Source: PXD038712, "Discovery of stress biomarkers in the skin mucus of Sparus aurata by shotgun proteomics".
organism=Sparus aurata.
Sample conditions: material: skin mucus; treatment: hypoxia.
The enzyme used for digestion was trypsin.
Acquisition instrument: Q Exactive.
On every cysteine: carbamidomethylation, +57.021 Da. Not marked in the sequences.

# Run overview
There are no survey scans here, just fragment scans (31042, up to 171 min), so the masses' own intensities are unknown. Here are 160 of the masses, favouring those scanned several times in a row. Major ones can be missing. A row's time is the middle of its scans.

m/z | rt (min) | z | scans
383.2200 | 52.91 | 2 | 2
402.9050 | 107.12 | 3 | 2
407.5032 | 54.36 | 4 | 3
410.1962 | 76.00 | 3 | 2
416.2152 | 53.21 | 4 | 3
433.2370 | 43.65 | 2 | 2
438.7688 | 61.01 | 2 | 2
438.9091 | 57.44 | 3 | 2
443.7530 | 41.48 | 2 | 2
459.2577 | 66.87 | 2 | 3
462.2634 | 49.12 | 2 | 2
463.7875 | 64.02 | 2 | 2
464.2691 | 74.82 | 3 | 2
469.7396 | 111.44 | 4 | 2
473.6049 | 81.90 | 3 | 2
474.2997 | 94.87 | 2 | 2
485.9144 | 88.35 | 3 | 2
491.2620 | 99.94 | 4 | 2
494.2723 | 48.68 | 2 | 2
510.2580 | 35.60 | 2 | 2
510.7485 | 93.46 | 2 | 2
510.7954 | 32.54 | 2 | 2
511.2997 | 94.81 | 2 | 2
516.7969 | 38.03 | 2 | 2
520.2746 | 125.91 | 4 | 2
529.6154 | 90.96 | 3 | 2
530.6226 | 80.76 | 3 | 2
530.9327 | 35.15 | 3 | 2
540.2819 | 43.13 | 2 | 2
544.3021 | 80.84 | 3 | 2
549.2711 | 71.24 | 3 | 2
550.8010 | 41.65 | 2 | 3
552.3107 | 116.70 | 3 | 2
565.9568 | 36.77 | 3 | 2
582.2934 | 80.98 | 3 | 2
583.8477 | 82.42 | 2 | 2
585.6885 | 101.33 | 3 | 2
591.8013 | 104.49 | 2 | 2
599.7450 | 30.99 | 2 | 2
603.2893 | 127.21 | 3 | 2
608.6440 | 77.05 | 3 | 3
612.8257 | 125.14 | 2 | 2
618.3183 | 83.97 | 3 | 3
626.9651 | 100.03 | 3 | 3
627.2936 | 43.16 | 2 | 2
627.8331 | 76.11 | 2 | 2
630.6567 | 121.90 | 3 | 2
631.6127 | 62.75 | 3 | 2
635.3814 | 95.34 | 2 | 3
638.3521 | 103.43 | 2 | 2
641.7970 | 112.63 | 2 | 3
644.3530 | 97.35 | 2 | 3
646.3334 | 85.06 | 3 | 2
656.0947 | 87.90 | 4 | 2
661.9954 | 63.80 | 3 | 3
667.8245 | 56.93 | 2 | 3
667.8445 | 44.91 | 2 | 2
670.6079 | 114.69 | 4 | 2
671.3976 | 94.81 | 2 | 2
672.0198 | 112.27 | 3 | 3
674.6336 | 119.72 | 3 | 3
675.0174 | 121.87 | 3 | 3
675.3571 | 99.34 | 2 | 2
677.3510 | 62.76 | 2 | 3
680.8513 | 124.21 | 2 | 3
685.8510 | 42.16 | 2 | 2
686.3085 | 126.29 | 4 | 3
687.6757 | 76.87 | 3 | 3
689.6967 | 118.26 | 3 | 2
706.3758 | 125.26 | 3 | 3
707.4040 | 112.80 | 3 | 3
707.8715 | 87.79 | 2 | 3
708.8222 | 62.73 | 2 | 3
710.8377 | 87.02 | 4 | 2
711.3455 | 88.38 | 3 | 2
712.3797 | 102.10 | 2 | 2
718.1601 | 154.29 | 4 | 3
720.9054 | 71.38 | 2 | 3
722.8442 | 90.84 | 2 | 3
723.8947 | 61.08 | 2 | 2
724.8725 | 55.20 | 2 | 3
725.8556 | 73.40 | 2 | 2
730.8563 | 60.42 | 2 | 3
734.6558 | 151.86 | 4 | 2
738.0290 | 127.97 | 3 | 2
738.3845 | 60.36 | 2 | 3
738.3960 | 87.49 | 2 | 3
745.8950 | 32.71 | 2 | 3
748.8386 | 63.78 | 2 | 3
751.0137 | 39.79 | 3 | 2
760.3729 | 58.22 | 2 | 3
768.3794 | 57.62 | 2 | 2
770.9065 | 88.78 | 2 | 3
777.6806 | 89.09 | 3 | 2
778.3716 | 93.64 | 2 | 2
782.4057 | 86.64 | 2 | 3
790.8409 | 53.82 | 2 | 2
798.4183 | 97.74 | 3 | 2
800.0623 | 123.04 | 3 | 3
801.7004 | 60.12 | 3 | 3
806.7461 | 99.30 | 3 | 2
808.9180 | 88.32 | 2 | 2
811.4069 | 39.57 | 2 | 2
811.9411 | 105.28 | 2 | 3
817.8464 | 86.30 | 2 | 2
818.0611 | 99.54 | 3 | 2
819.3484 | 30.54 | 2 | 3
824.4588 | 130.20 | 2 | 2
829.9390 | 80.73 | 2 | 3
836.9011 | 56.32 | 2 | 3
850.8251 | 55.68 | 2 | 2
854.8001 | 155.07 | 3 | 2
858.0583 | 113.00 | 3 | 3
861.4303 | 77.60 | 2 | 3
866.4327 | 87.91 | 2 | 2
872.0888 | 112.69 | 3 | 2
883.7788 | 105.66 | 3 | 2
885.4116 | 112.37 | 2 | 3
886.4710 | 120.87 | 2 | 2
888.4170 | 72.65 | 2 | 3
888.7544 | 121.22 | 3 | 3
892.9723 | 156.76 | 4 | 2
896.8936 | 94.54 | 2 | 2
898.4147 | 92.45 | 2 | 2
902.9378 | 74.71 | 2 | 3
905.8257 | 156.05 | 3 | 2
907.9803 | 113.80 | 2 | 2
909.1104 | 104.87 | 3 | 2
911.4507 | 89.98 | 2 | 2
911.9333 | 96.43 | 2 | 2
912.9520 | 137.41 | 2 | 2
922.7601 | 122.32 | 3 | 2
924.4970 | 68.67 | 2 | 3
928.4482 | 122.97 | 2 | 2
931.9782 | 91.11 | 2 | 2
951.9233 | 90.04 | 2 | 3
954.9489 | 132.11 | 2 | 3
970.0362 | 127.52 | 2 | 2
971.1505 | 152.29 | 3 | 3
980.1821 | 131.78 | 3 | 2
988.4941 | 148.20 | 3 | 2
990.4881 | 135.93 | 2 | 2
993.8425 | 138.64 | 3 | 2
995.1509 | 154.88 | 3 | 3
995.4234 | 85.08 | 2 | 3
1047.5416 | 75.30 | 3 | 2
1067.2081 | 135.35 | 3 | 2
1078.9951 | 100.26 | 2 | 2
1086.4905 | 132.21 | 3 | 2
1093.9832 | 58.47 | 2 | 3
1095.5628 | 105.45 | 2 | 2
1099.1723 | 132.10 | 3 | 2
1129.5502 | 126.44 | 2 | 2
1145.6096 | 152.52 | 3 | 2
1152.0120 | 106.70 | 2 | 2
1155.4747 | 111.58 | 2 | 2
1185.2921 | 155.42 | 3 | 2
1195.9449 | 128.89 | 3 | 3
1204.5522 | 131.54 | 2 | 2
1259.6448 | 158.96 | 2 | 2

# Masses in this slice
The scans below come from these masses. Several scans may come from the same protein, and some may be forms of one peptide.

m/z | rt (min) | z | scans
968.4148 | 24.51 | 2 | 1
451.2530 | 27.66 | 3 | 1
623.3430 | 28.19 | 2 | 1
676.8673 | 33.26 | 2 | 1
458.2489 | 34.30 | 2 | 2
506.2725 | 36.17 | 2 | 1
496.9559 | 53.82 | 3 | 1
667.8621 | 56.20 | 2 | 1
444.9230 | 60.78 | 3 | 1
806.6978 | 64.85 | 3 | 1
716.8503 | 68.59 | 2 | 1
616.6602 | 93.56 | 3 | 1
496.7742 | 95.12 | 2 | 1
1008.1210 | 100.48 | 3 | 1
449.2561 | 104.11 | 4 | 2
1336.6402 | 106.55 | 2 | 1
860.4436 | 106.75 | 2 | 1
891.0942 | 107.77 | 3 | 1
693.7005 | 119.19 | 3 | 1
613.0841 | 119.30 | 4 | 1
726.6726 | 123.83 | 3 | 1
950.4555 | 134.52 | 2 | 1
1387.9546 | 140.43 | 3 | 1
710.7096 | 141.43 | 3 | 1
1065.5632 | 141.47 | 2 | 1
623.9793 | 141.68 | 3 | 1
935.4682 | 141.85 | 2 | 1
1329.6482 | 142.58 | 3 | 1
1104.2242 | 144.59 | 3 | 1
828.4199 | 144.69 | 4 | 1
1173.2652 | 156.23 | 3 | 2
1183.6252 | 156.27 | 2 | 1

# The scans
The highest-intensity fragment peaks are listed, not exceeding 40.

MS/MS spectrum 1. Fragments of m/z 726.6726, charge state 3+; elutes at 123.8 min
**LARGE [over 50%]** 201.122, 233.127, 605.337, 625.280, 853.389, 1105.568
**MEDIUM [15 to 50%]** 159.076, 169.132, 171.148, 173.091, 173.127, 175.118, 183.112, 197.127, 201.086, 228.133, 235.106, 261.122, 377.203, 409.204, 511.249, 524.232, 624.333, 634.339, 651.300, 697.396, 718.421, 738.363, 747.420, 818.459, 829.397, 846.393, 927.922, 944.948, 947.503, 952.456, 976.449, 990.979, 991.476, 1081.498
Peak identities:
409.20 y3+
524.23 y4+
625.28 y5+
738.36 y6+
853.39 y7+
952.46 y8+
1081.50 y9+
201.09 b2+
511.25 b5+
624.33 b6+
173.09 a2+
Hits: {"AENPVISADAEEVDLTDFDK": 0.99}
Source protein: DnaJ homolog subfamily A member 2 (DNAJA2, A0A671VM37)

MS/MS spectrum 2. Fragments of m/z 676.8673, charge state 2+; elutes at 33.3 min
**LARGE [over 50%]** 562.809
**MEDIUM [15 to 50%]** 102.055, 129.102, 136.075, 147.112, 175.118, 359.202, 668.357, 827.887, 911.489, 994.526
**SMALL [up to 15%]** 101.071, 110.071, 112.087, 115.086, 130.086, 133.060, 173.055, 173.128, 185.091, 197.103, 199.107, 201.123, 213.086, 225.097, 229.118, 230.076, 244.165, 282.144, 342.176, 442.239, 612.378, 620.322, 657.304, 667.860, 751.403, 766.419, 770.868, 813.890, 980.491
Peak identities:
175.12 y1+
359.20 y3+
911.49 y8+
562.81 y10++
620.32 y11++
229.12 b2+
442.24 b4+
766.42 b7+
994.53 b9+
342.18 y3-NH3+
201.12 a2+
667.86 p-H2O++
668.36 p-NH3++
173.06 internal N[+0.9840]G
185.09 internal PS
102.06 E immonium
112.09 R-NH3 immonium
Hits: {"LN[+0.9840]GRPINVEPSR": 0.99}
Source protein: RNA binding motif protein 4.3 (LOC115589474, A0A671XUQ8)

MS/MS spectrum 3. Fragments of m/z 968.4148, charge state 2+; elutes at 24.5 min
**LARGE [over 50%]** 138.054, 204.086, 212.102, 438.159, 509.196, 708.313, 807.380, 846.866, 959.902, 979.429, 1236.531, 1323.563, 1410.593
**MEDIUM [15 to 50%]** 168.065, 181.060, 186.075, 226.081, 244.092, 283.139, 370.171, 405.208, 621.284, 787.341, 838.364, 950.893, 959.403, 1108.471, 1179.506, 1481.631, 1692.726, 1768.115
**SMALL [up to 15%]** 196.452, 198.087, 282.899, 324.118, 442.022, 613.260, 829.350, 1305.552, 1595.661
Peak identities:
405.21 y3+
621.28 y5+
708.31 y6+
807.38 y7+
979.43 y9+
1108.47 y10+
1179.51 y11+
1236.53 y12+
1323.56 y13+
1410.59 y14+
1481.63 y15+
1595.66 y16+
1692.73 y17+
846.87 y17++
244.09 b2+
613.26 b6+
1305.55 y13-H2O+
226.08 b2-H2O+
324.12 b3-NH3+
438.16 b4-NH3+
509.20 b5-NH3+
959.40 p-H2O++
959.90 p-NH3++
212.10 internal PN
283.14 internal PNA
370.17 internal PNAS
Hits: {"QDPNASSGAEGDVSSERET": 0.99}
Source protein: D-aminoacyl-tRNA deacylase (DTD1, A0A671UJV4)

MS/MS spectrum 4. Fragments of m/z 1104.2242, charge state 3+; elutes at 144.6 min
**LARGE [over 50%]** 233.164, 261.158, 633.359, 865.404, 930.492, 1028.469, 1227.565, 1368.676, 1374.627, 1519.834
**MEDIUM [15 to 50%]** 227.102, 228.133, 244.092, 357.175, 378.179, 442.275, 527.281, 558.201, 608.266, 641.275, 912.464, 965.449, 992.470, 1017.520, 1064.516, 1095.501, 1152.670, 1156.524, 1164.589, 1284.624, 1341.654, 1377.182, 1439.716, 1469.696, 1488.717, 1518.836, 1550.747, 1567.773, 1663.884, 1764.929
Peak identities:
378.18 y3+
608.27 y5+
865.40 y8+
1028.47 y9+
1156.52 y10+
1227.57 y11+
1374.63 y12+
261.16 b2+
912.46 b17++
1469.70 y13-H2O+
233.16 a2+
Hits: {"IFIGNLSQHAGKEEVEALFAQYGTVTECAK": 0.90}
Source protein: RNA binding motif protein 4.3 (LOC115589474, A0A671XUQ8)

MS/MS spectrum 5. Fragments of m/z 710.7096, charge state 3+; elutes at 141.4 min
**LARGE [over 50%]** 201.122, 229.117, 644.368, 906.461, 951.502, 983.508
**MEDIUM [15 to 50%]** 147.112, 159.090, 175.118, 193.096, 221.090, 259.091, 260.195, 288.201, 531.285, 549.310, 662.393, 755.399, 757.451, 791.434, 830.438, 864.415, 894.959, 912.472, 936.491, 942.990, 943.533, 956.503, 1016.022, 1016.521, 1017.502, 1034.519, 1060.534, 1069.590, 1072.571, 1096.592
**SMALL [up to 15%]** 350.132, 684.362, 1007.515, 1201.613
Peak identities:
175.12 y1+
288.20 y2+
549.31 y4+
662.39 y5+
791.43 y6+
906.46 y7+
1034.52 y8+
830.44 y14++
894.96 y15++
951.50 y16++
1016.02 y17++
229.12 b2+
912.47 b8+
983.51 b9+
1096.59 b10+
1017.50 y8-NH3+
1201.61 y10-NH3+
942.99 y16-NH3++
1007.52 y17-NH3++
201.12 a2+
1016.52 y17++ iso1
Hits: {"VELEARVDALQDEINFLR": 0.99}
Source protein: Keratin 4 (LOC115583917, A0A671XAX9) (or a close relative)

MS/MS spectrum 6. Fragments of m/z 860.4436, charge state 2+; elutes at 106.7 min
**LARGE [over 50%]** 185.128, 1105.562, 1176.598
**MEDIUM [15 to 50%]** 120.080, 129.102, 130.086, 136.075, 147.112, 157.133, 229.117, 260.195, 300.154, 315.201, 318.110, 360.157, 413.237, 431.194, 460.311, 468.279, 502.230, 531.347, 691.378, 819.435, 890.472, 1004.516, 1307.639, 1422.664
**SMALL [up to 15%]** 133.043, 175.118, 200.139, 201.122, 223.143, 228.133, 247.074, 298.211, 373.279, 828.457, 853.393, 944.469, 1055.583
Peak identities:
147.11 y1+
260.20 y2+
373.28 y3+
460.31 y4+
531.35 y5+
691.38 y6+
819.44 y7+
890.47 y8+
1004.52 y9+
1105.56 y10+
1176.60 y11+
1307.64 y12+
1422.66 y13+
185.13 b2+
298.21 b3+
413.24 b4+
129.10 y1-H2O+
130.09 y1-NH3+
157.13 a2+
201.12 internal SL
229.12 internal LD
247.07 internal DM
300.15 internal ALD
318.11 internal DMA
360.16 internal LDM
431.19 internal ALDM
133.04 C(cam) immonium
Hits: {"LALDMATNAQCASLLK": 0.99}
Source protein: Osteoclast-stimulating factor 1 (OSTF1, A0A671UW34)

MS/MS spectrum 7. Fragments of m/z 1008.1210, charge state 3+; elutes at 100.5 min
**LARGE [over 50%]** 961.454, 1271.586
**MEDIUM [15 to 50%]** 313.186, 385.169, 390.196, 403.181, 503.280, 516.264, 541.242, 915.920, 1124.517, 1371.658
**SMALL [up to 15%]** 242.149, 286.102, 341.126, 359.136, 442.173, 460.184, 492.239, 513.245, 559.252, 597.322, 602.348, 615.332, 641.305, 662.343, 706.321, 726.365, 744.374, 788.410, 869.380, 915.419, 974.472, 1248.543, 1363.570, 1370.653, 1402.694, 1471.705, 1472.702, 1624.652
Peak identities:
390.20 y3+
503.28 y4+
602.35 y5+
788.41 y7+
974.47 y9+
1248.54 y11+
1363.57 y12+
1624.65 y14+
242.15 b2+
313.19 b3+
Hits: {"QLAPGMVQQMQSVCTDCNGEGEVINEK": 0.90}
Source protein: DnaJ homolog subfamily A member 2 (DNAJA2, A0A671VM37)

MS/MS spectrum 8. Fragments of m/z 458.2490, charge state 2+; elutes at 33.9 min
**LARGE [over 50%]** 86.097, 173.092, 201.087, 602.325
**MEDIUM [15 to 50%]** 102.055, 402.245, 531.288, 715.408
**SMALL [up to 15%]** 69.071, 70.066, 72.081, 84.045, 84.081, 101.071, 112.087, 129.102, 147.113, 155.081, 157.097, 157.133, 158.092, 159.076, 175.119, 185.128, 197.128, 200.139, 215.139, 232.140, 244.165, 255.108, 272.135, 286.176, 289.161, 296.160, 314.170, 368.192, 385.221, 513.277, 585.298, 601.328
Peak identities:
175.12 y1+
289.16 y2+
402.25 y3+
531.29 y4+
602.33 y5+
715.41 y6+
201.09 b2+
314.17 b3+
158.09 y1-NH3+
272.14 y2-NH3+
385.22 y3-NH3+
513.28 y4-H2O+
585.30 y5-NH3+
296.16 b3-H2O+
173.09 a2+
286.18 a3+
157.13 internal IA-CO
185.13 internal IA
84.05 E-H2O immonium
86.10 L/I immonium
102.06 E immonium
112.09 R-NH3 immonium
Hits: {"AEIAELNR": 0.99}
Source protein: Keratin 4 (LOC115583917, A0A671XAX9) (or a close relative)

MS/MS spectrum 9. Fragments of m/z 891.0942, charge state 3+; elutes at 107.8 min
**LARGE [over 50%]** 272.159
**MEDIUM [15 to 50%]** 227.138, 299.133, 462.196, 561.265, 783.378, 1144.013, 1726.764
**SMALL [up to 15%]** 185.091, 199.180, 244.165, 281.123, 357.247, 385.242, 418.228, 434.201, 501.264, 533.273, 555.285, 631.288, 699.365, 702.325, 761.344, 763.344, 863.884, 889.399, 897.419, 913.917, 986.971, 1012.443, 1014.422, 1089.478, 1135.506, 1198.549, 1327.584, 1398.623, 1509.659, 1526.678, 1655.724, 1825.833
Peak identities:
418.23 y4+
555.29 y5+
783.38 y7+
897.42 y8+
1012.44 y9+
1198.55 y11+
1327.58 y12+
1398.62 y13+
1526.68 y14+
1655.72 y15+
1726.76 y16+
863.88 y16++
1825.83 y17+
1144.01 y21++
272.16 b3+
385.24 b4+
1509.66 y14-NH3+
1135.51 y21-NH3++
244.17 a3+
357.25 a4+
185.09 internal PS
281.12 internal PSN-H2O
299.13 internal PSN
462.20 internal PSNY
561.27 internal PSNYV
Hits: {"TGLIPSNYVAEQAESVDNPMHEAAK": 0.99}
Source protein: Osteoclast-stimulating factor 1 (OSTF1, A0A671UW34)

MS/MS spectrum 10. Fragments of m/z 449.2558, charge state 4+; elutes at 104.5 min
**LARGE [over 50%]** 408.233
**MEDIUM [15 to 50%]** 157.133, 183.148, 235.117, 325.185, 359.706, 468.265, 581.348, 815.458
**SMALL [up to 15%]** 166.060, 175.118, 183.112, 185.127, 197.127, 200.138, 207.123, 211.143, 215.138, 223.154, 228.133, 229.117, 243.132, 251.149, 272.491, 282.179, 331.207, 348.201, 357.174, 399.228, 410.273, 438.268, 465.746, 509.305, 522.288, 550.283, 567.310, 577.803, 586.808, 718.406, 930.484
Peak identities:
175.12 y1+
331.21 y3+
468.27 y4+
581.35 y5+
718.41 y6+
359.71 y6++
815.46 y7+
408.23 y7++
272.49 y7+++
930.48 y8+
465.75 y8++
522.29 y9++
586.81 y10++
185.13 b2+
282.18 b3+
509.31 b5+
577.80 y10-H2O++
157.13 a2+
183.15 internal PL-CO
200.14 internal LN-CO
207.12 internal PH-CO
211.14 internal PL
215.14 internal LE-CO
223.15 internal HI-CO
228.13 internal LN
229.12 internal ID
235.12 internal PH
243.13 internal LE
251.15 internal HI
325.19 internal PLN
348.20 internal PHI
357.17 internal NLE
438.27 internal PLNL
567.31 internal PLNLE
Hits: {"LAPLNLEIDPHIHGVR": 0.99}
Source protein: Keratin 4 (LOC115583917, A0A671XAX9) (or a close relative)

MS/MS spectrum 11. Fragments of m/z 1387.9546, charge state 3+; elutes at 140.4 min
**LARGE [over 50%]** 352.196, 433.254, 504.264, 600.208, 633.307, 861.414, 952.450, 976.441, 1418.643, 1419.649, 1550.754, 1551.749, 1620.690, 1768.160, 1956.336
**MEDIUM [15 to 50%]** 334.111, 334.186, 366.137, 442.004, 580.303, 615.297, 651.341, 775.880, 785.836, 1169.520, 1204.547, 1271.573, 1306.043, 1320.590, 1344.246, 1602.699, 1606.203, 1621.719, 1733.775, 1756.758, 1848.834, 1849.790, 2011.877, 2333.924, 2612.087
Peak identities: no assignments
Hits: unknown

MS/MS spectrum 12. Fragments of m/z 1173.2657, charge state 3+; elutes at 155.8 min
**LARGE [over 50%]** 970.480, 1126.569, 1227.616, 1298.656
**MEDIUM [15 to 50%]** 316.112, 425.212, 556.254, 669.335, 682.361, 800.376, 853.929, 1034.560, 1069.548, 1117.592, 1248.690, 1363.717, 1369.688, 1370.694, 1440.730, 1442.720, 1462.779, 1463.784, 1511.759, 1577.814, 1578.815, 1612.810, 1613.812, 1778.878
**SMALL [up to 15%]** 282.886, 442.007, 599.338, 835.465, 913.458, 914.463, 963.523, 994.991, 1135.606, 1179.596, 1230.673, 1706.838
Peak identities:
425.21 y3+
556.25 y4+
669.34 y5+
800.38 y6+
913.46 y7+
970.48 y8+
1069.55 y9+
1126.57 y10+
1227.62 y11+
1298.66 y12+
1369.69 y13+
1440.73 y14+
1511.76 y15+
1612.81 y16+
599.34 b6+
835.47 b8+
963.52 b9+
1034.56 b10+
1135.61 b11+
1248.69 b12+
1363.72 b13+
682.36 b13++
1462.78 b14+
1577.81 b15+
1706.84 b16+
853.93 b16++
1117.59 b11-H2O+
1230.67 b12-H2O+
994.99 b20-H2O++
316.11 internal DEA
1370.69 y13+ iso1
1463.78 b14+ iso1
1578.82 b15+ iso1
1613.81 y16+ iso1
Hits: {"LAVSEVVHQATLDVDEAGATAAAATGVGIMLMSYR": 0.99}
Source protein: Thyroxine-binding globulin (LOC115581111, A0A671VW10)

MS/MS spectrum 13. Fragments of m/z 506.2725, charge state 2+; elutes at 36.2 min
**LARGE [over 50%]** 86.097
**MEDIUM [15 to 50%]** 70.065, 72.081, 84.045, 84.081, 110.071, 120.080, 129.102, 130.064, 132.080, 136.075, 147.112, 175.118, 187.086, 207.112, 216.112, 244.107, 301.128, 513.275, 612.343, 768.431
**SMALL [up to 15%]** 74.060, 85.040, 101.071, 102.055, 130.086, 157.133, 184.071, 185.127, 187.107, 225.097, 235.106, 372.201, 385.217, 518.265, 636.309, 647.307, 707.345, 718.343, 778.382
Peak identities:
147.11 y1+
385.22 y3+
513.28 y5+
612.34 y6+
768.43 y8+
244.11 b2+
301.13 b3+
129.10 y1-H2O+
130.09 y1-NH3+
216.11 a2+
72.08 V immonium
74.06 T immonium
84.08 K-NH3 immonium
110.07 H immonium
Hits: {"GWGVVGAHTK": 0.99}
Source protein: Peptidoglycan recognition protein 5 (pglyrp5, A0A671V1U8)

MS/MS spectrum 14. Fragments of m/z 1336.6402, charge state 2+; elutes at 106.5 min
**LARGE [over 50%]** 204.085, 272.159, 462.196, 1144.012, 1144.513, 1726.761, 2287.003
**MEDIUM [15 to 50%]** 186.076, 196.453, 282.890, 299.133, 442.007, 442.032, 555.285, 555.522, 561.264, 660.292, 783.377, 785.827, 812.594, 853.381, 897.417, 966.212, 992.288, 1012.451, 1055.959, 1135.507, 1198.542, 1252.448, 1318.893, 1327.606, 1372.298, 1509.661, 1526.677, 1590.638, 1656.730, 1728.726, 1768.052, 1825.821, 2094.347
Peak identities:
555.29 y5+
783.38 y7+
897.42 y8+
1012.45 y9+
1198.54 y11+
1526.68 y14+
1726.76 y16+
1825.82 y17+
2287.00 y21+
1144.01 y21++
272.16 b3+
1509.66 y14-NH3+
1135.51 y21-NH3++
299.13 internal PSN
462.20 internal PSNY
561.26 internal PSNYV
1144.51 y21++ iso1
Hits: {"TGLIPSNYVAEQAESVDNPMHEAAK at M+1": 0.90}
Source protein: Osteoclast-stimulating factor 1 (OSTF1, A0A671UW34)

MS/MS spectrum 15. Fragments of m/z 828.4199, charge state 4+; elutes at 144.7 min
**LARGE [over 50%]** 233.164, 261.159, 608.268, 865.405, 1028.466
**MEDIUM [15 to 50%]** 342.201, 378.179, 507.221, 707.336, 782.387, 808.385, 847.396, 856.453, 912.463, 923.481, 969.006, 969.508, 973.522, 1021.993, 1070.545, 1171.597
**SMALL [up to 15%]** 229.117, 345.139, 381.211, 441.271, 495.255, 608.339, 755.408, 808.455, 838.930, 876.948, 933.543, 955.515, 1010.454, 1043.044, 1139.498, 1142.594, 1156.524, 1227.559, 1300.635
The same neutral mass as scan 4, in a different charge state and at about the same time. The peaks in common include scan 4's b2+, b17++, y3+, y5+, y8+, y9+, y10+ and y11+.
Peak identities:
378.18 y3+
507.22 y4+
608.27 y5+
707.34 y6+
808.39 y7+
865.41 y8+
1028.47 y9+
1156.52 y10+
1227.56 y11+
261.16 b2+
876.95 b16++
912.46 b17++
969.01 b18++
847.40 y8-H2O+
1010.45 y9-H2O+
1139.50 y10-NH3+
856.45 b8-NH3+
233.16 a2+
229.12 internal EV
969.51 b18++ iso1
Hits: {"IFIGNLSQHAGKEEVEALFAQYGTVTECAK": 0.90}
Source protein: RNA binding motif protein 4.3 (LOC115589474, A0A671XUQ8)

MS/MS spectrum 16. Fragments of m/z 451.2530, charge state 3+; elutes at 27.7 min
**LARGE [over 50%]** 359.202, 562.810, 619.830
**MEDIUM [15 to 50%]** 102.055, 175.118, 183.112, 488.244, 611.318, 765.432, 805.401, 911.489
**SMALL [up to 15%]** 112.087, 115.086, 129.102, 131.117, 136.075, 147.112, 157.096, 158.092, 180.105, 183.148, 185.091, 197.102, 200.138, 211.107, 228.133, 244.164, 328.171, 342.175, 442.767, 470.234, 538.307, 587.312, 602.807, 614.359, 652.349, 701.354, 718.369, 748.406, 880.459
Relative to scan 2, the neutral mass is about 0.98 Da lighter. The peaks in common include scan 2's y1+, y3+, y8+ and y10++. Shifted by that mass, divided by the ion's charge: that scan's b2+ to 228.13, b7+ to 765.43, y11++ to 619.83.
Peak identities:
175.12 y1+
359.20 y3+
180.11 y3++
488.24 y4+
587.31 y5+
701.35 y6+
911.49 y8+
562.81 y10++
619.83 y11++
228.13 b2+
538.31 b5+
765.43 b7+
158.09 y1-NH3+
342.18 y3-NH3+
470.23 y4-H2O+
611.32 y11-NH3++
211.11 b2-NH3+
748.41 b7-NH3+
200.14 a2+
157.10 internal PS-CO
185.09 internal PS
328.17 internal NGR
102.06 E immonium
112.09 R-NH3 immonium
Hits: {"LNGRPINVEPSR": 0.99}
Source protein: RNA binding motif protein 4.3 (LOC115589474, A0A671XUQ8)

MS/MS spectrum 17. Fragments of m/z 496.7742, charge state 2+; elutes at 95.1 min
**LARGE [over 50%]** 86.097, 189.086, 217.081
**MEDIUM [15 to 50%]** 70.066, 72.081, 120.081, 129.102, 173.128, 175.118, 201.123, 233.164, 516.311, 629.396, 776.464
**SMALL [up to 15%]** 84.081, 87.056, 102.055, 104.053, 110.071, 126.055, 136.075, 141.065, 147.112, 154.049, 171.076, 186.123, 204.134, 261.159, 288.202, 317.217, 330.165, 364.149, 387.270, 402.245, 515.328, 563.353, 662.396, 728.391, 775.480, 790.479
Peak identities:
175.12 y1+
288.20 y2+
387.27 y3+
516.31 y4+
629.40 y5+
776.46 y6+
217.08 b2+
364.15 b3+
189.09 a2+
233.16 internal FL-CO
261.16 internal FL
72.08 V immonium
86.10 L/I immonium
102.06 E immonium
120.08 F immonium
Hits: {"SEFLEVLR": 0.99}
Source protein: a variant or close relative of Thyroxine-binding globulin (LOC115581111, A0A671VW10)

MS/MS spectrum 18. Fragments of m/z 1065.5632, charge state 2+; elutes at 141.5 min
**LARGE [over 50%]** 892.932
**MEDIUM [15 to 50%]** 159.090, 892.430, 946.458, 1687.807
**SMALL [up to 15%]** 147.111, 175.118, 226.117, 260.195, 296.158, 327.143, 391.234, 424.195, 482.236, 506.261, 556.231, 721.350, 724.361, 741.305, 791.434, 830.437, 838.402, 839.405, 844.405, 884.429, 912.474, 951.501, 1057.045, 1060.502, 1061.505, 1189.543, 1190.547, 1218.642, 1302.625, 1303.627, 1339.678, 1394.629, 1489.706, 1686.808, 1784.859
Same neutral mass as scan 5, in a different charge state and at about the same time. The peaks in common include that scan's b8+, y1+, y6+, y14++ and y16++.
Peak identities:
175.12 y1+
791.43 y6+
1218.64 y10+
830.44 y14++
951.50 y16++
912.47 b8+
1339.68 b12+
1057.05 p-NH3++
Hits: {"VELEARVDALQDEINFLR": 0.90}
Source protein: Keratin 4 (LOC115583917, A0A671XAX9) (or a close relative)

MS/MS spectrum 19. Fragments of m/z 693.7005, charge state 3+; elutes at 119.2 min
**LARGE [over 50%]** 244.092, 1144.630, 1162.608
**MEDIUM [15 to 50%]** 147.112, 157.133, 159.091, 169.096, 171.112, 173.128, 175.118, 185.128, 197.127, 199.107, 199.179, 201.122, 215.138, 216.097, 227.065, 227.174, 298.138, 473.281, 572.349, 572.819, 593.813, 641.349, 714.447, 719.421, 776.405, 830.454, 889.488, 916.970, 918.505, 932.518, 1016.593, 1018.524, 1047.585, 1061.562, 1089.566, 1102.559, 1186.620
Peak identities:
175.12 y1+
1047.59 y9+
1144.63 y10+
572.82 y10++
641.35 y11++
918.51 y16++
244.09 b2+
932.52 y8-H2O+
227.07 b2-NH3+
216.10 a2+
Hits: {"DQAEQLLHPPETGLYLVR": 0.90}
Source protein: Tyrosine-protein kinase (CSK, A0A671WV05)

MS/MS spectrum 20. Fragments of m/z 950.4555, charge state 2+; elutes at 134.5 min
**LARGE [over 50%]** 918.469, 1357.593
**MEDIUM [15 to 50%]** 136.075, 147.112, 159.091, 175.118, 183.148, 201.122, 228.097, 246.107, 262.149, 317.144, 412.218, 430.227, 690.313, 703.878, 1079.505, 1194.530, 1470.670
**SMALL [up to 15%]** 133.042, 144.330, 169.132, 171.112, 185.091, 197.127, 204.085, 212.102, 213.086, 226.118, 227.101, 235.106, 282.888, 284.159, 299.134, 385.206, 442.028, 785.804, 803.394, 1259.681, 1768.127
Peak identities:
175.12 y1+
262.15 y2+
690.31 y6+
803.39 y7+
1079.51 y9+
1194.53 y10+
1357.59 y11+
1470.67 y12+
246.11 b3+
317.14 b4+
430.23 b5+
228.10 b3-H2O+
299.13 b4-H2O+
412.22 b5-H2O+
136.08 Y immonium
Hits: {"SSAALIYDEFIQNADSR": 0.99}
Source protein: Elongation of very long chain fatty acids protein 7 (ELOVL7, A0A671U8Q4)

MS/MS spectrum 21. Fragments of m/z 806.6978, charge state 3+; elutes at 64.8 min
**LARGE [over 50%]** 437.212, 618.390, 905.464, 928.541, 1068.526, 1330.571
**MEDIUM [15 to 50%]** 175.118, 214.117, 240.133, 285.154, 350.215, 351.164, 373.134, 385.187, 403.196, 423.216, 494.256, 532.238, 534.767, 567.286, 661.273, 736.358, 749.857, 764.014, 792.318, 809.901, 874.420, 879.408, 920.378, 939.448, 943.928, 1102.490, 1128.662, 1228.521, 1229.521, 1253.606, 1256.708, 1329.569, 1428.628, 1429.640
Peak identities:
618.39 y5+
905.46 y8+
1068.53 y9+
534.77 y9++
1253.61 y11+
749.86 y14++
879.41 y16++
943.93 y17++
240.13 b2+
403.20 b3+
532.24 b4+
792.32 b6+
920.38 b7+
385.19 b3-H2O+
Hits: {"[-17.0265]-QKYEEMQSSAGQYGDDLRTTK": 0.99}
Source protein: Keratin 4 (LOC115583917, A0A671XAX9) (or a close relative)
Another precursor seems to contribute: VLHEAEGHIVTCETNTGEVYR, 3+, precursor 805.38. Ions: y1+ 175.12, b3+ 350.22, b7+ 736.36, y8+ 939.45, y10+ 1228.52, y11+ 1329.57, y12+ 1428.63

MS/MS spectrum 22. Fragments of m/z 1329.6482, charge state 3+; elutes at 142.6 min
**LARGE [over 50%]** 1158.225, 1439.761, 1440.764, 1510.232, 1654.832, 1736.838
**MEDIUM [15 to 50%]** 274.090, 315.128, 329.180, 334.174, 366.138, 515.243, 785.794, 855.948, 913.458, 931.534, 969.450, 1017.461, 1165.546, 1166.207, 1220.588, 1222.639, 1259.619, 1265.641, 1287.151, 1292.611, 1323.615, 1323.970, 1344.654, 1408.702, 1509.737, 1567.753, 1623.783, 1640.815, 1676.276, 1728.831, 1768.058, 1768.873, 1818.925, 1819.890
Peak identities:
931.53 y8+
1439.76 y12+
855.95 y14++
913.46 y15++
1222.64 y21++
1287.15 y22++
1344.65 y23++
1408.70 y24++
1509.74 y26++
1623.78 y28++
1736.84 y30++
329.18 b3+
515.24 b5+
969.45 b9+
1323.97 p-NH3+++
315.13 internal QAD
1440.76 y12+ iso1
1510.23 y26++ iso1
Hits: {"LSQADPELDSDKDETGAYLIDRDPTYFGPVLNYLR": 0.90}
Source protein: Potassium channel tetramerization domain containing 5 (KCTD5, A0A671W5T2)

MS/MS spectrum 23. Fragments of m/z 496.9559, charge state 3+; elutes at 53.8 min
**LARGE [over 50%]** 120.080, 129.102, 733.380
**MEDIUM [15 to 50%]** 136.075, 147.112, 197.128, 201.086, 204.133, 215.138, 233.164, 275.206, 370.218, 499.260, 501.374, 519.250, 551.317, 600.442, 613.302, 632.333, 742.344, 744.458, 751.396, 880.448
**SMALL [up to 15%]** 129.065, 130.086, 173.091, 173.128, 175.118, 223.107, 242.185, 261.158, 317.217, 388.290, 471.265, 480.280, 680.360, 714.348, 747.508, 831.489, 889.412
Peak identities:
147.11 y1+
275.21 y2+
388.29 y3+
501.37 y4+
600.44 y5+
747.51 y6+
370.22 b4+
499.26 b5+
613.30 b6+
742.34 b7+
889.41 b8+
129.10 y1-H2O+
130.09 y1-NH3+
551.32 y9-H2O++
471.27 a5+
714.35 a7+
173.09 internal AE-CO
201.09 internal AE
242.19 internal LK
120.08 F immonium
Hits: {"RAAAENEFVLLKK": 0.99}
Source protein: Keratin 4 (LOC115583917, A0A671XAX9) (or a close relative)
Another precursor seems to contribute: EIAEAYLGK, 2+, precursor 497.27. Ions: y2+ 204.13, y3+ 317.22, y4+ 480.28, y6+ 680.36, y7+ 751.40

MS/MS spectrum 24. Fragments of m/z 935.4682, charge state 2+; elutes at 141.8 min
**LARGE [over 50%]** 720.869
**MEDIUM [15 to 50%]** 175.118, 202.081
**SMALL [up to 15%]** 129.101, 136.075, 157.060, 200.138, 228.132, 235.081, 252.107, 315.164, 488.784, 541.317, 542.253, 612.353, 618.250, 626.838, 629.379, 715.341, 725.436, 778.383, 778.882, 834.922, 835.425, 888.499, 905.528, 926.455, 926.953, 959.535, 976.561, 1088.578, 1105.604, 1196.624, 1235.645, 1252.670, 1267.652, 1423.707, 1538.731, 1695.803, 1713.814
Peak identities:
175.12 y1+
629.38 y5+
905.53 y7+
976.56 y8+
488.78 y8++
1105.60 y9+
1252.67 y10+
626.84 y10++
720.87 y12++
778.38 y13++
834.92 y14++
202.08 b2+
315.16 b3+
618.25 b6+
1695.80 b15+
541.32 y4-NH3+
612.35 y5-NH3+
725.44 y6-NH3+
888.50 y7-NH3+
959.54 y8-NH3+
1088.58 y9-NH3+
1235.65 y10-NH3+
1423.71 y12-NH3+
1538.73 y13-NH3+
926.46 p-H2O++
926.95 p-NH3++
200.14 internal NI-CO
228.13 internal NI
136.08 Y immonium
778.88 y13++ iso1
835.43 y14++ iso1
Hits: {"SNIDGMFEAYIANLRR": 0.99}
Source protein: Keratin 4 (LOC115583917, A0A671XAX9) (or a close relative)

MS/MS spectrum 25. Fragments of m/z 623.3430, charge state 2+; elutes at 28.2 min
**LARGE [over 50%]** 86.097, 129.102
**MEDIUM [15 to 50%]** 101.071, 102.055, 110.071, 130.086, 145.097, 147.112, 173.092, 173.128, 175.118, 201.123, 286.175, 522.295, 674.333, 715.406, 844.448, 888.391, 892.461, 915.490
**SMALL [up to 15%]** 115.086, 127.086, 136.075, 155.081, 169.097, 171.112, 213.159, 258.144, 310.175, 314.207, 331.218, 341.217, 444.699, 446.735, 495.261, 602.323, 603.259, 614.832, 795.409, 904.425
Peak identities:
175.12 y1+
602.32 y5+
915.49 y8+
522.30 y9++
715.41 b7+
844.45 b8+
614.83 p-NH3++
86.10 L/I immonium
102.06 E immonium
Hits: {"TTKAEIAELNR": 0.99}
Source protein: Keratin 4 (LOC115583917, A0A671XAX9) (or a close relative)

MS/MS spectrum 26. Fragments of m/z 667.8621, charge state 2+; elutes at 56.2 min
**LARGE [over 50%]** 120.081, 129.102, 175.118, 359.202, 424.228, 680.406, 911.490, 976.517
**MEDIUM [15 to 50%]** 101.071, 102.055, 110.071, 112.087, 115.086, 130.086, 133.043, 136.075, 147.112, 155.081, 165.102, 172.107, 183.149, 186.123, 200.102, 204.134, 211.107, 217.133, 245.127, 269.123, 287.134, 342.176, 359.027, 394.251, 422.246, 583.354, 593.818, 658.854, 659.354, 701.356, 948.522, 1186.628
Peak identities:
175.12 y1+
359.20 y3+
701.36 y6+
911.49 y8+
211.11 b2+
424.23 b4+
976.52 b9+
245.13 y2-NH3+
342.18 y3-NH3+
948.52 a9+
658.85 p-H2O++
102.06 E immonium
112.09 R-NH3 immonium
659.35 p-H2O++ iso1
Hits: {"LN[-17.0265]GRPINVEPSR": 0.40}
Source protein: RNA binding motif protein 4.3 (LOC115589474, A0A671XUQ8), if the peptide is right

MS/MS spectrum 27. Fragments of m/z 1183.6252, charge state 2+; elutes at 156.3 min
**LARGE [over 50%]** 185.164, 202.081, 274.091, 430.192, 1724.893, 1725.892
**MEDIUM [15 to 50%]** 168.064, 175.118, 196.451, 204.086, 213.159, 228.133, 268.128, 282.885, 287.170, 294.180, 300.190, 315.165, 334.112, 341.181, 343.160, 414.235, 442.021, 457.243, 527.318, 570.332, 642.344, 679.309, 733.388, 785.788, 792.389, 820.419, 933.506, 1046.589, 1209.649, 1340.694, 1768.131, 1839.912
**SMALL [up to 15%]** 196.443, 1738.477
Peak identities:
294.18 y2+
457.24 y3+
570.33 y4+
733.39 y5+
820.42 y6+
933.51 y7+
1046.59 y8+
1209.65 y9+
1340.69 y10+
1724.89 y14+
1839.91 y15+
213.16 b2+
300.19 b3+
414.24 b4+
527.32 b5+
642.34 b6+
185.16 a2+
202.08 internal SN
228.13 internal NL
315.17 internal SNL
343.16 internal NLD
430.19 internal SNLD
679.31 internal PSTVMY
1725.89 y14+ iso1
Hits: {"LVSNLDPSTVMYLISYIYFK": 0.99}
Source protein: Thyroxine-binding globulin (LOC115581111, A0A671VW10)

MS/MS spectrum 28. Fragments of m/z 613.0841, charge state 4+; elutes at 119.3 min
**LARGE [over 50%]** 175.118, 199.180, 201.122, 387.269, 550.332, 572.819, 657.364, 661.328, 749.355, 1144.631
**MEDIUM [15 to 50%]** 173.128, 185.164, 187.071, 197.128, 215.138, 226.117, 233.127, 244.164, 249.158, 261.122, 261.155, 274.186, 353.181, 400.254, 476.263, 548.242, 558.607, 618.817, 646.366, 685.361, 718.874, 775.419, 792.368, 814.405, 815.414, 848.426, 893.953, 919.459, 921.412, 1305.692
Compared with scan 19, this peptide measures about 370.23 Da heavier. Recurring here: scan 19's y1+, y10+ and y10++.
Peak identities:
175.12 y1+
274.19 y2+
387.27 y3+
550.33 y4+
1144.63 y10+
572.82 y10++
215.14 b2+
685.36 b6+
814.41 b7+
1305.69 b11+
893.95 b16++
197.13 b2-H2O+
657.36 a6+
Hits: {"ITRDQAEQLLHPPETGLYLVR": 0.90}
Source protein: Tyrosine-protein kinase (CSK, A0A671WV05)

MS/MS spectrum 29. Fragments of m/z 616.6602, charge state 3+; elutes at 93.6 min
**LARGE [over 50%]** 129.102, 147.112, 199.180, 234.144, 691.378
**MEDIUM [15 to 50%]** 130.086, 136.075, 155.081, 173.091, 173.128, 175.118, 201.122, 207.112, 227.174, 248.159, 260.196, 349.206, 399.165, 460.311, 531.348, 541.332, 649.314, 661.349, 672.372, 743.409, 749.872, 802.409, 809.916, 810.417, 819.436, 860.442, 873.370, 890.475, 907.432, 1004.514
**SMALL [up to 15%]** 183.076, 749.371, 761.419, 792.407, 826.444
Against scan 6, the neutral mass is about 128.09 Da heavier. Recurring here: that scan's y1+, y2+, y4+, y5+, y6+, y7+, y8+ and y9+. Shifted by that mass: that scan's b4+ to 541.33 (b5+ here).
Peak identities:
147.11 y1+
260.20 y2+
460.31 y4+
531.35 y5+
691.38 y6+
819.44 y7+
890.48 y8+
1004.51 y9+
860.44 y16++
541.33 b5+
672.37 b6+
743.41 b7+
129.10 y1-H2O+
130.09 y1-NH3+
802.41 y7-NH3+
826.44 b8-H2O+
Hits: {"KLALDMATNAQCASLLK": 0.99}
Source protein: Osteoclast-stimulating factor 1 (OSTF1, A0A671UW34)

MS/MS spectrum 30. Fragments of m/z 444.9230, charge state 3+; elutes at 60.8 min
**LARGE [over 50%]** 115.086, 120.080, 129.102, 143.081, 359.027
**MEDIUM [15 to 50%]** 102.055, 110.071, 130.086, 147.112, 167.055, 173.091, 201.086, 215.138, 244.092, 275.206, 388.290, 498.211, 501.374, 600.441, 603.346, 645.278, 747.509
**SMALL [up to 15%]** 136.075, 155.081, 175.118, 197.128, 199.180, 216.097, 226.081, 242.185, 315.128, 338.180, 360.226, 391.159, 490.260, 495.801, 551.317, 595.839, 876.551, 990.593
Compared with scan 23, this peptide measures about 156.10 Da lighter. Shared peaks include that scan's y1+, y2+, y3+, y4+, y5+ and y6+.
Peak identities:
147.11 y1+
275.21 y2+
388.29 y3+
501.37 y4+
600.44 y5+
747.51 y6+
876.55 y7+
990.59 y8+
495.80 y8++
595.84 y10++
143.08 b2+
129.10 y1-H2O+
130.09 y1-NH3+
551.32 y9-H2O++
115.09 a2+
173.09 internal AE-CO
201.09 internal AE
216.10 internal EN-CO
226.08 internal EN-H2O
242.19 internal LK
244.09 internal EN
315.13 internal AEN
360.23 internal FVL
391.16 internal NEF
102.06 E immonium
120.08 F immonium
Hits: {"AAAENEFVLLKK": 0.99}
Source protein: Keratin 4 (LOC115583917, A0A671XAX9) (or a close relative)

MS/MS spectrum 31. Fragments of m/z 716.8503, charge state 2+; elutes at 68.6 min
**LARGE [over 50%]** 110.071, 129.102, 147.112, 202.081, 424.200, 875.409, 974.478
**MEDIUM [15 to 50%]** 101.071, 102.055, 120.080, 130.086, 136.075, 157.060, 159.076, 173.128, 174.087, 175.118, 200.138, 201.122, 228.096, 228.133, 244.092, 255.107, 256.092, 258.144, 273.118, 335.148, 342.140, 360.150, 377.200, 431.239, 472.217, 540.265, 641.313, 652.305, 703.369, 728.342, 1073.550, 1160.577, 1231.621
Peak identities:
147.11 y1+
377.20 y3+
540.27 y4+
641.31 y5+
728.34 y6+
875.41 y7+
974.48 y8+
1073.55 y9+
1160.58 y10+
1231.62 y11+
202.08 b2+
273.12 b3+
360.15 b4+
129.10 y1-H2O+
130.09 y1-NH3+
258.14 y2-H2O+
255.11 b3-H2O+
256.09 b3-NH3+
342.14 b4-H2O+
174.09 a2+
159.08 internal SA
102.06 E immonium
120.08 F immonium
136.08 Y immonium
Hits: {"NSASVVFSTYTEK": 0.99}
Source protein: Golgi to ER traffic protein 4 homolog (GET4, A0A671TY15)

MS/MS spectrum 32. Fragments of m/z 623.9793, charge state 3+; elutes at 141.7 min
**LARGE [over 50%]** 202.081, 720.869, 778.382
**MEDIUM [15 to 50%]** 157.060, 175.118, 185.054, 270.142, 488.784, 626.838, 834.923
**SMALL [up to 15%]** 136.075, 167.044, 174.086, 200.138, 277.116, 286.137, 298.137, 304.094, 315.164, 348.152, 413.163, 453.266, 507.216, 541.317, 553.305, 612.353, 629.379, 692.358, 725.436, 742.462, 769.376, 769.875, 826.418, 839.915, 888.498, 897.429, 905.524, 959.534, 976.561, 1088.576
The same neutral mass as scan 24, at another charge and at about the same time. The peaks in common include that scan's y5+, y7+, y8+, y8++, y10++, y12++, y13++ and y14++.
Peak identities:
175.12 y1+
629.38 y5+
742.46 y6+
905.52 y7+
453.27 y7++
976.56 y8+
488.78 y8++
553.31 y9++
626.84 y10++
692.36 y11++
720.87 y12++
778.38 y13++
834.92 y14++
202.08 b2+
315.16 b3+
541.32 y4-NH3+
612.35 y5-NH3+
725.44 y6-NH3+
888.50 y7-NH3+
959.53 y8-NH3+
1088.58 y9-NH3+
769.38 y13-H2O++
769.88 y13-NH3++
185.05 b2-NH3+
298.14 b3-NH3+
413.16 b4-NH3+
174.09 a2+
277.12 internal FE
286.14 internal IDG
304.09 internal DGM
348.15 internal FEA
136.08 Y immonium
Hits: {"SNIDGMFEAYIANLRR": 0.99}
Source protein: Keratin 4 (LOC115583917, A0A671XAX9) (or a close relative)

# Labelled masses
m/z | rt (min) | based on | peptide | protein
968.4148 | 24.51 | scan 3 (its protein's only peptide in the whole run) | QDPNASSGAEGDVSSERET | DTD1 (rests on one peptide)
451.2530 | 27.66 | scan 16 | LNGRPINVEPSR | RNA binding motif protein 4.3 (A0A671XUQ8)
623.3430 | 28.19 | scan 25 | TTKAEIAELNR | Keratin 4 (A0A671XAX9) (or a close relative)
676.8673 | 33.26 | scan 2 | LN[+0.9840]GRPINVEPSR | RNA binding motif protein 4.3 (A0A671XUQ8)
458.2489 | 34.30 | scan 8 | AEIAELNR | Keratin 4 (A0A671XAX9) (or a close relative)
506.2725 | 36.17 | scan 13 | GWGVVGAHTK | pglyrp5
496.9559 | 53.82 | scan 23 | RAAAENEFVLLKK | Keratin 4 (A0A671XAX9) (or a close relative)
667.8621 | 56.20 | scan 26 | LN[-17.0265]GRPINVEPSR (only a guess) | RNA binding motif protein 4.3 (A0A671XUQ8), if the peptide is right
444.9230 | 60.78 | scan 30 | AAAENEFVLLKK | Keratin 4 (A0A671XAX9) (or a close relative)
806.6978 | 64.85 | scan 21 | [-17.0265]-QKYEEMQSSAGQYGDDLRTTK | Keratin 4 (A0A671XAX9) (or a close relative)
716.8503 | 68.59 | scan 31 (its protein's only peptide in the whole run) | NSASVVFSTYTEK | GET4 (rests on one peptide)
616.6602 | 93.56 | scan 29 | KLALDMATNAQCASLLK | OSTF1
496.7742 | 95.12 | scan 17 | SEFLEVLR | a variant or close relative of Thyroxine-binding globulin (A0A671VW10)
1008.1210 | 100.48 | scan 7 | QLAPGMVQQMQSVCTDCNGEGEVINEK | DNAJA2
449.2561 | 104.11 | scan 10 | LAPLNLEIDPHIHGVR | Keratin 4 (A0A671XAX9) (or a close relative)
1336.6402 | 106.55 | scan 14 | TGLIPSNYVAEQAESVDNPMHEAAK at M+1 | OSTF1
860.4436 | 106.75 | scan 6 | LALDMATNAQCASLLK | OSTF1
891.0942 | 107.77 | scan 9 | TGLIPSNYVAEQAESVDNPMHEAAK | OSTF1
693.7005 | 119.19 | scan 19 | DQAEQLLHPPETGLYLVR | CSK
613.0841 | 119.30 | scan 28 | ITRDQAEQLLHPPETGLYLVR | CSK
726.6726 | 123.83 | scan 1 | AENPVISADAEEVDLTDFDK | DNAJA2
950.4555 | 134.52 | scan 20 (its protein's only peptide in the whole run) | SSAALIYDEFIQNADSR | ELOVL7 (rests on one peptide)
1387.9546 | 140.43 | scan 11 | no label | -
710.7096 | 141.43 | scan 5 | VELEARVDALQDEINFLR | Keratin 4 (A0A671XAX9) (or a close relative)
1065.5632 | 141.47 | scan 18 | VELEARVDALQDEINFLR | Keratin 4 (A0A671XAX9) (or a close relative)
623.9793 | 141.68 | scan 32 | SNIDGMFEAYIANLRR | Keratin 4 (A0A671XAX9) (or a close relative)
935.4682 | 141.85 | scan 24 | SNIDGMFEAYIANLRR | Keratin 4 (A0A671XAX9) (or a close relative)
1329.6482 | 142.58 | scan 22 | LSQADPELDSDKDETGAYLIDRDPTYFGPVLNYLR | KCTD5
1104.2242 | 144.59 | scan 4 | IFIGNLSQHAGKEEVEALFAQYGTVTECAK | RNA binding motif protein 4.3 (A0A671XUQ8)
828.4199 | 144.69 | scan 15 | IFIGNLSQHAGKEEVEALFAQYGTVTECAK | RNA binding motif protein 4.3 (A0A671XUQ8)
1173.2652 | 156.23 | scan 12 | LAVSEVVHQATLDVDEAGATAAAATGVGIMLMSYR | Thyroxine-binding globulin (A0A671VW10)
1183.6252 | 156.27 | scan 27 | LVSNLDPSTVMYLISYIYFK | Thyroxine-binding globulin (A0A671VW10)

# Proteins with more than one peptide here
- Scans 1 and 7: 2 peptides of DnaJ homolog subfamily A member 2 (DNAJA2, A0A671VM37). These scans cover residues 191-217 and 377-396 of its 429 residues.
- Scans 2, 4, 15 and 16: 2 peptides of RNA binding motif protein 4.3 (LOC115589474, A0A671XUQ8). These scans cover residues 4-33 and 60-71 of its 347 residues. Scan 26 may belong here too.
- Scans 5, 8, 10, 18, 21, 23, 24, 25, 30 and 32: 8 peptides of Keratin 4 (LOC115583917, A0A671XAX9). These scans cover residues 94-109, 155-170, 207-219, 229-246 and 305-333 of its 484 residues.
- Scans 6, 9, 14 and 29: 3 peptides of Osteoclast-stimulating factor 1 (OSTF1, A0A671UW34). These scans cover residues 58-82 and 174-190 of its 214 residues.
- Scans 12, 17 and 27: 3 peptides of Thyroxine-binding globulin (LOC115581111, A0A671VW10) or of its close relatives.
- Scans 19 and 28: 2 peptides of Tyrosine-protein kinase (CSK, A0A671WV05). These scans cover residues 94-114 of its 458 residues.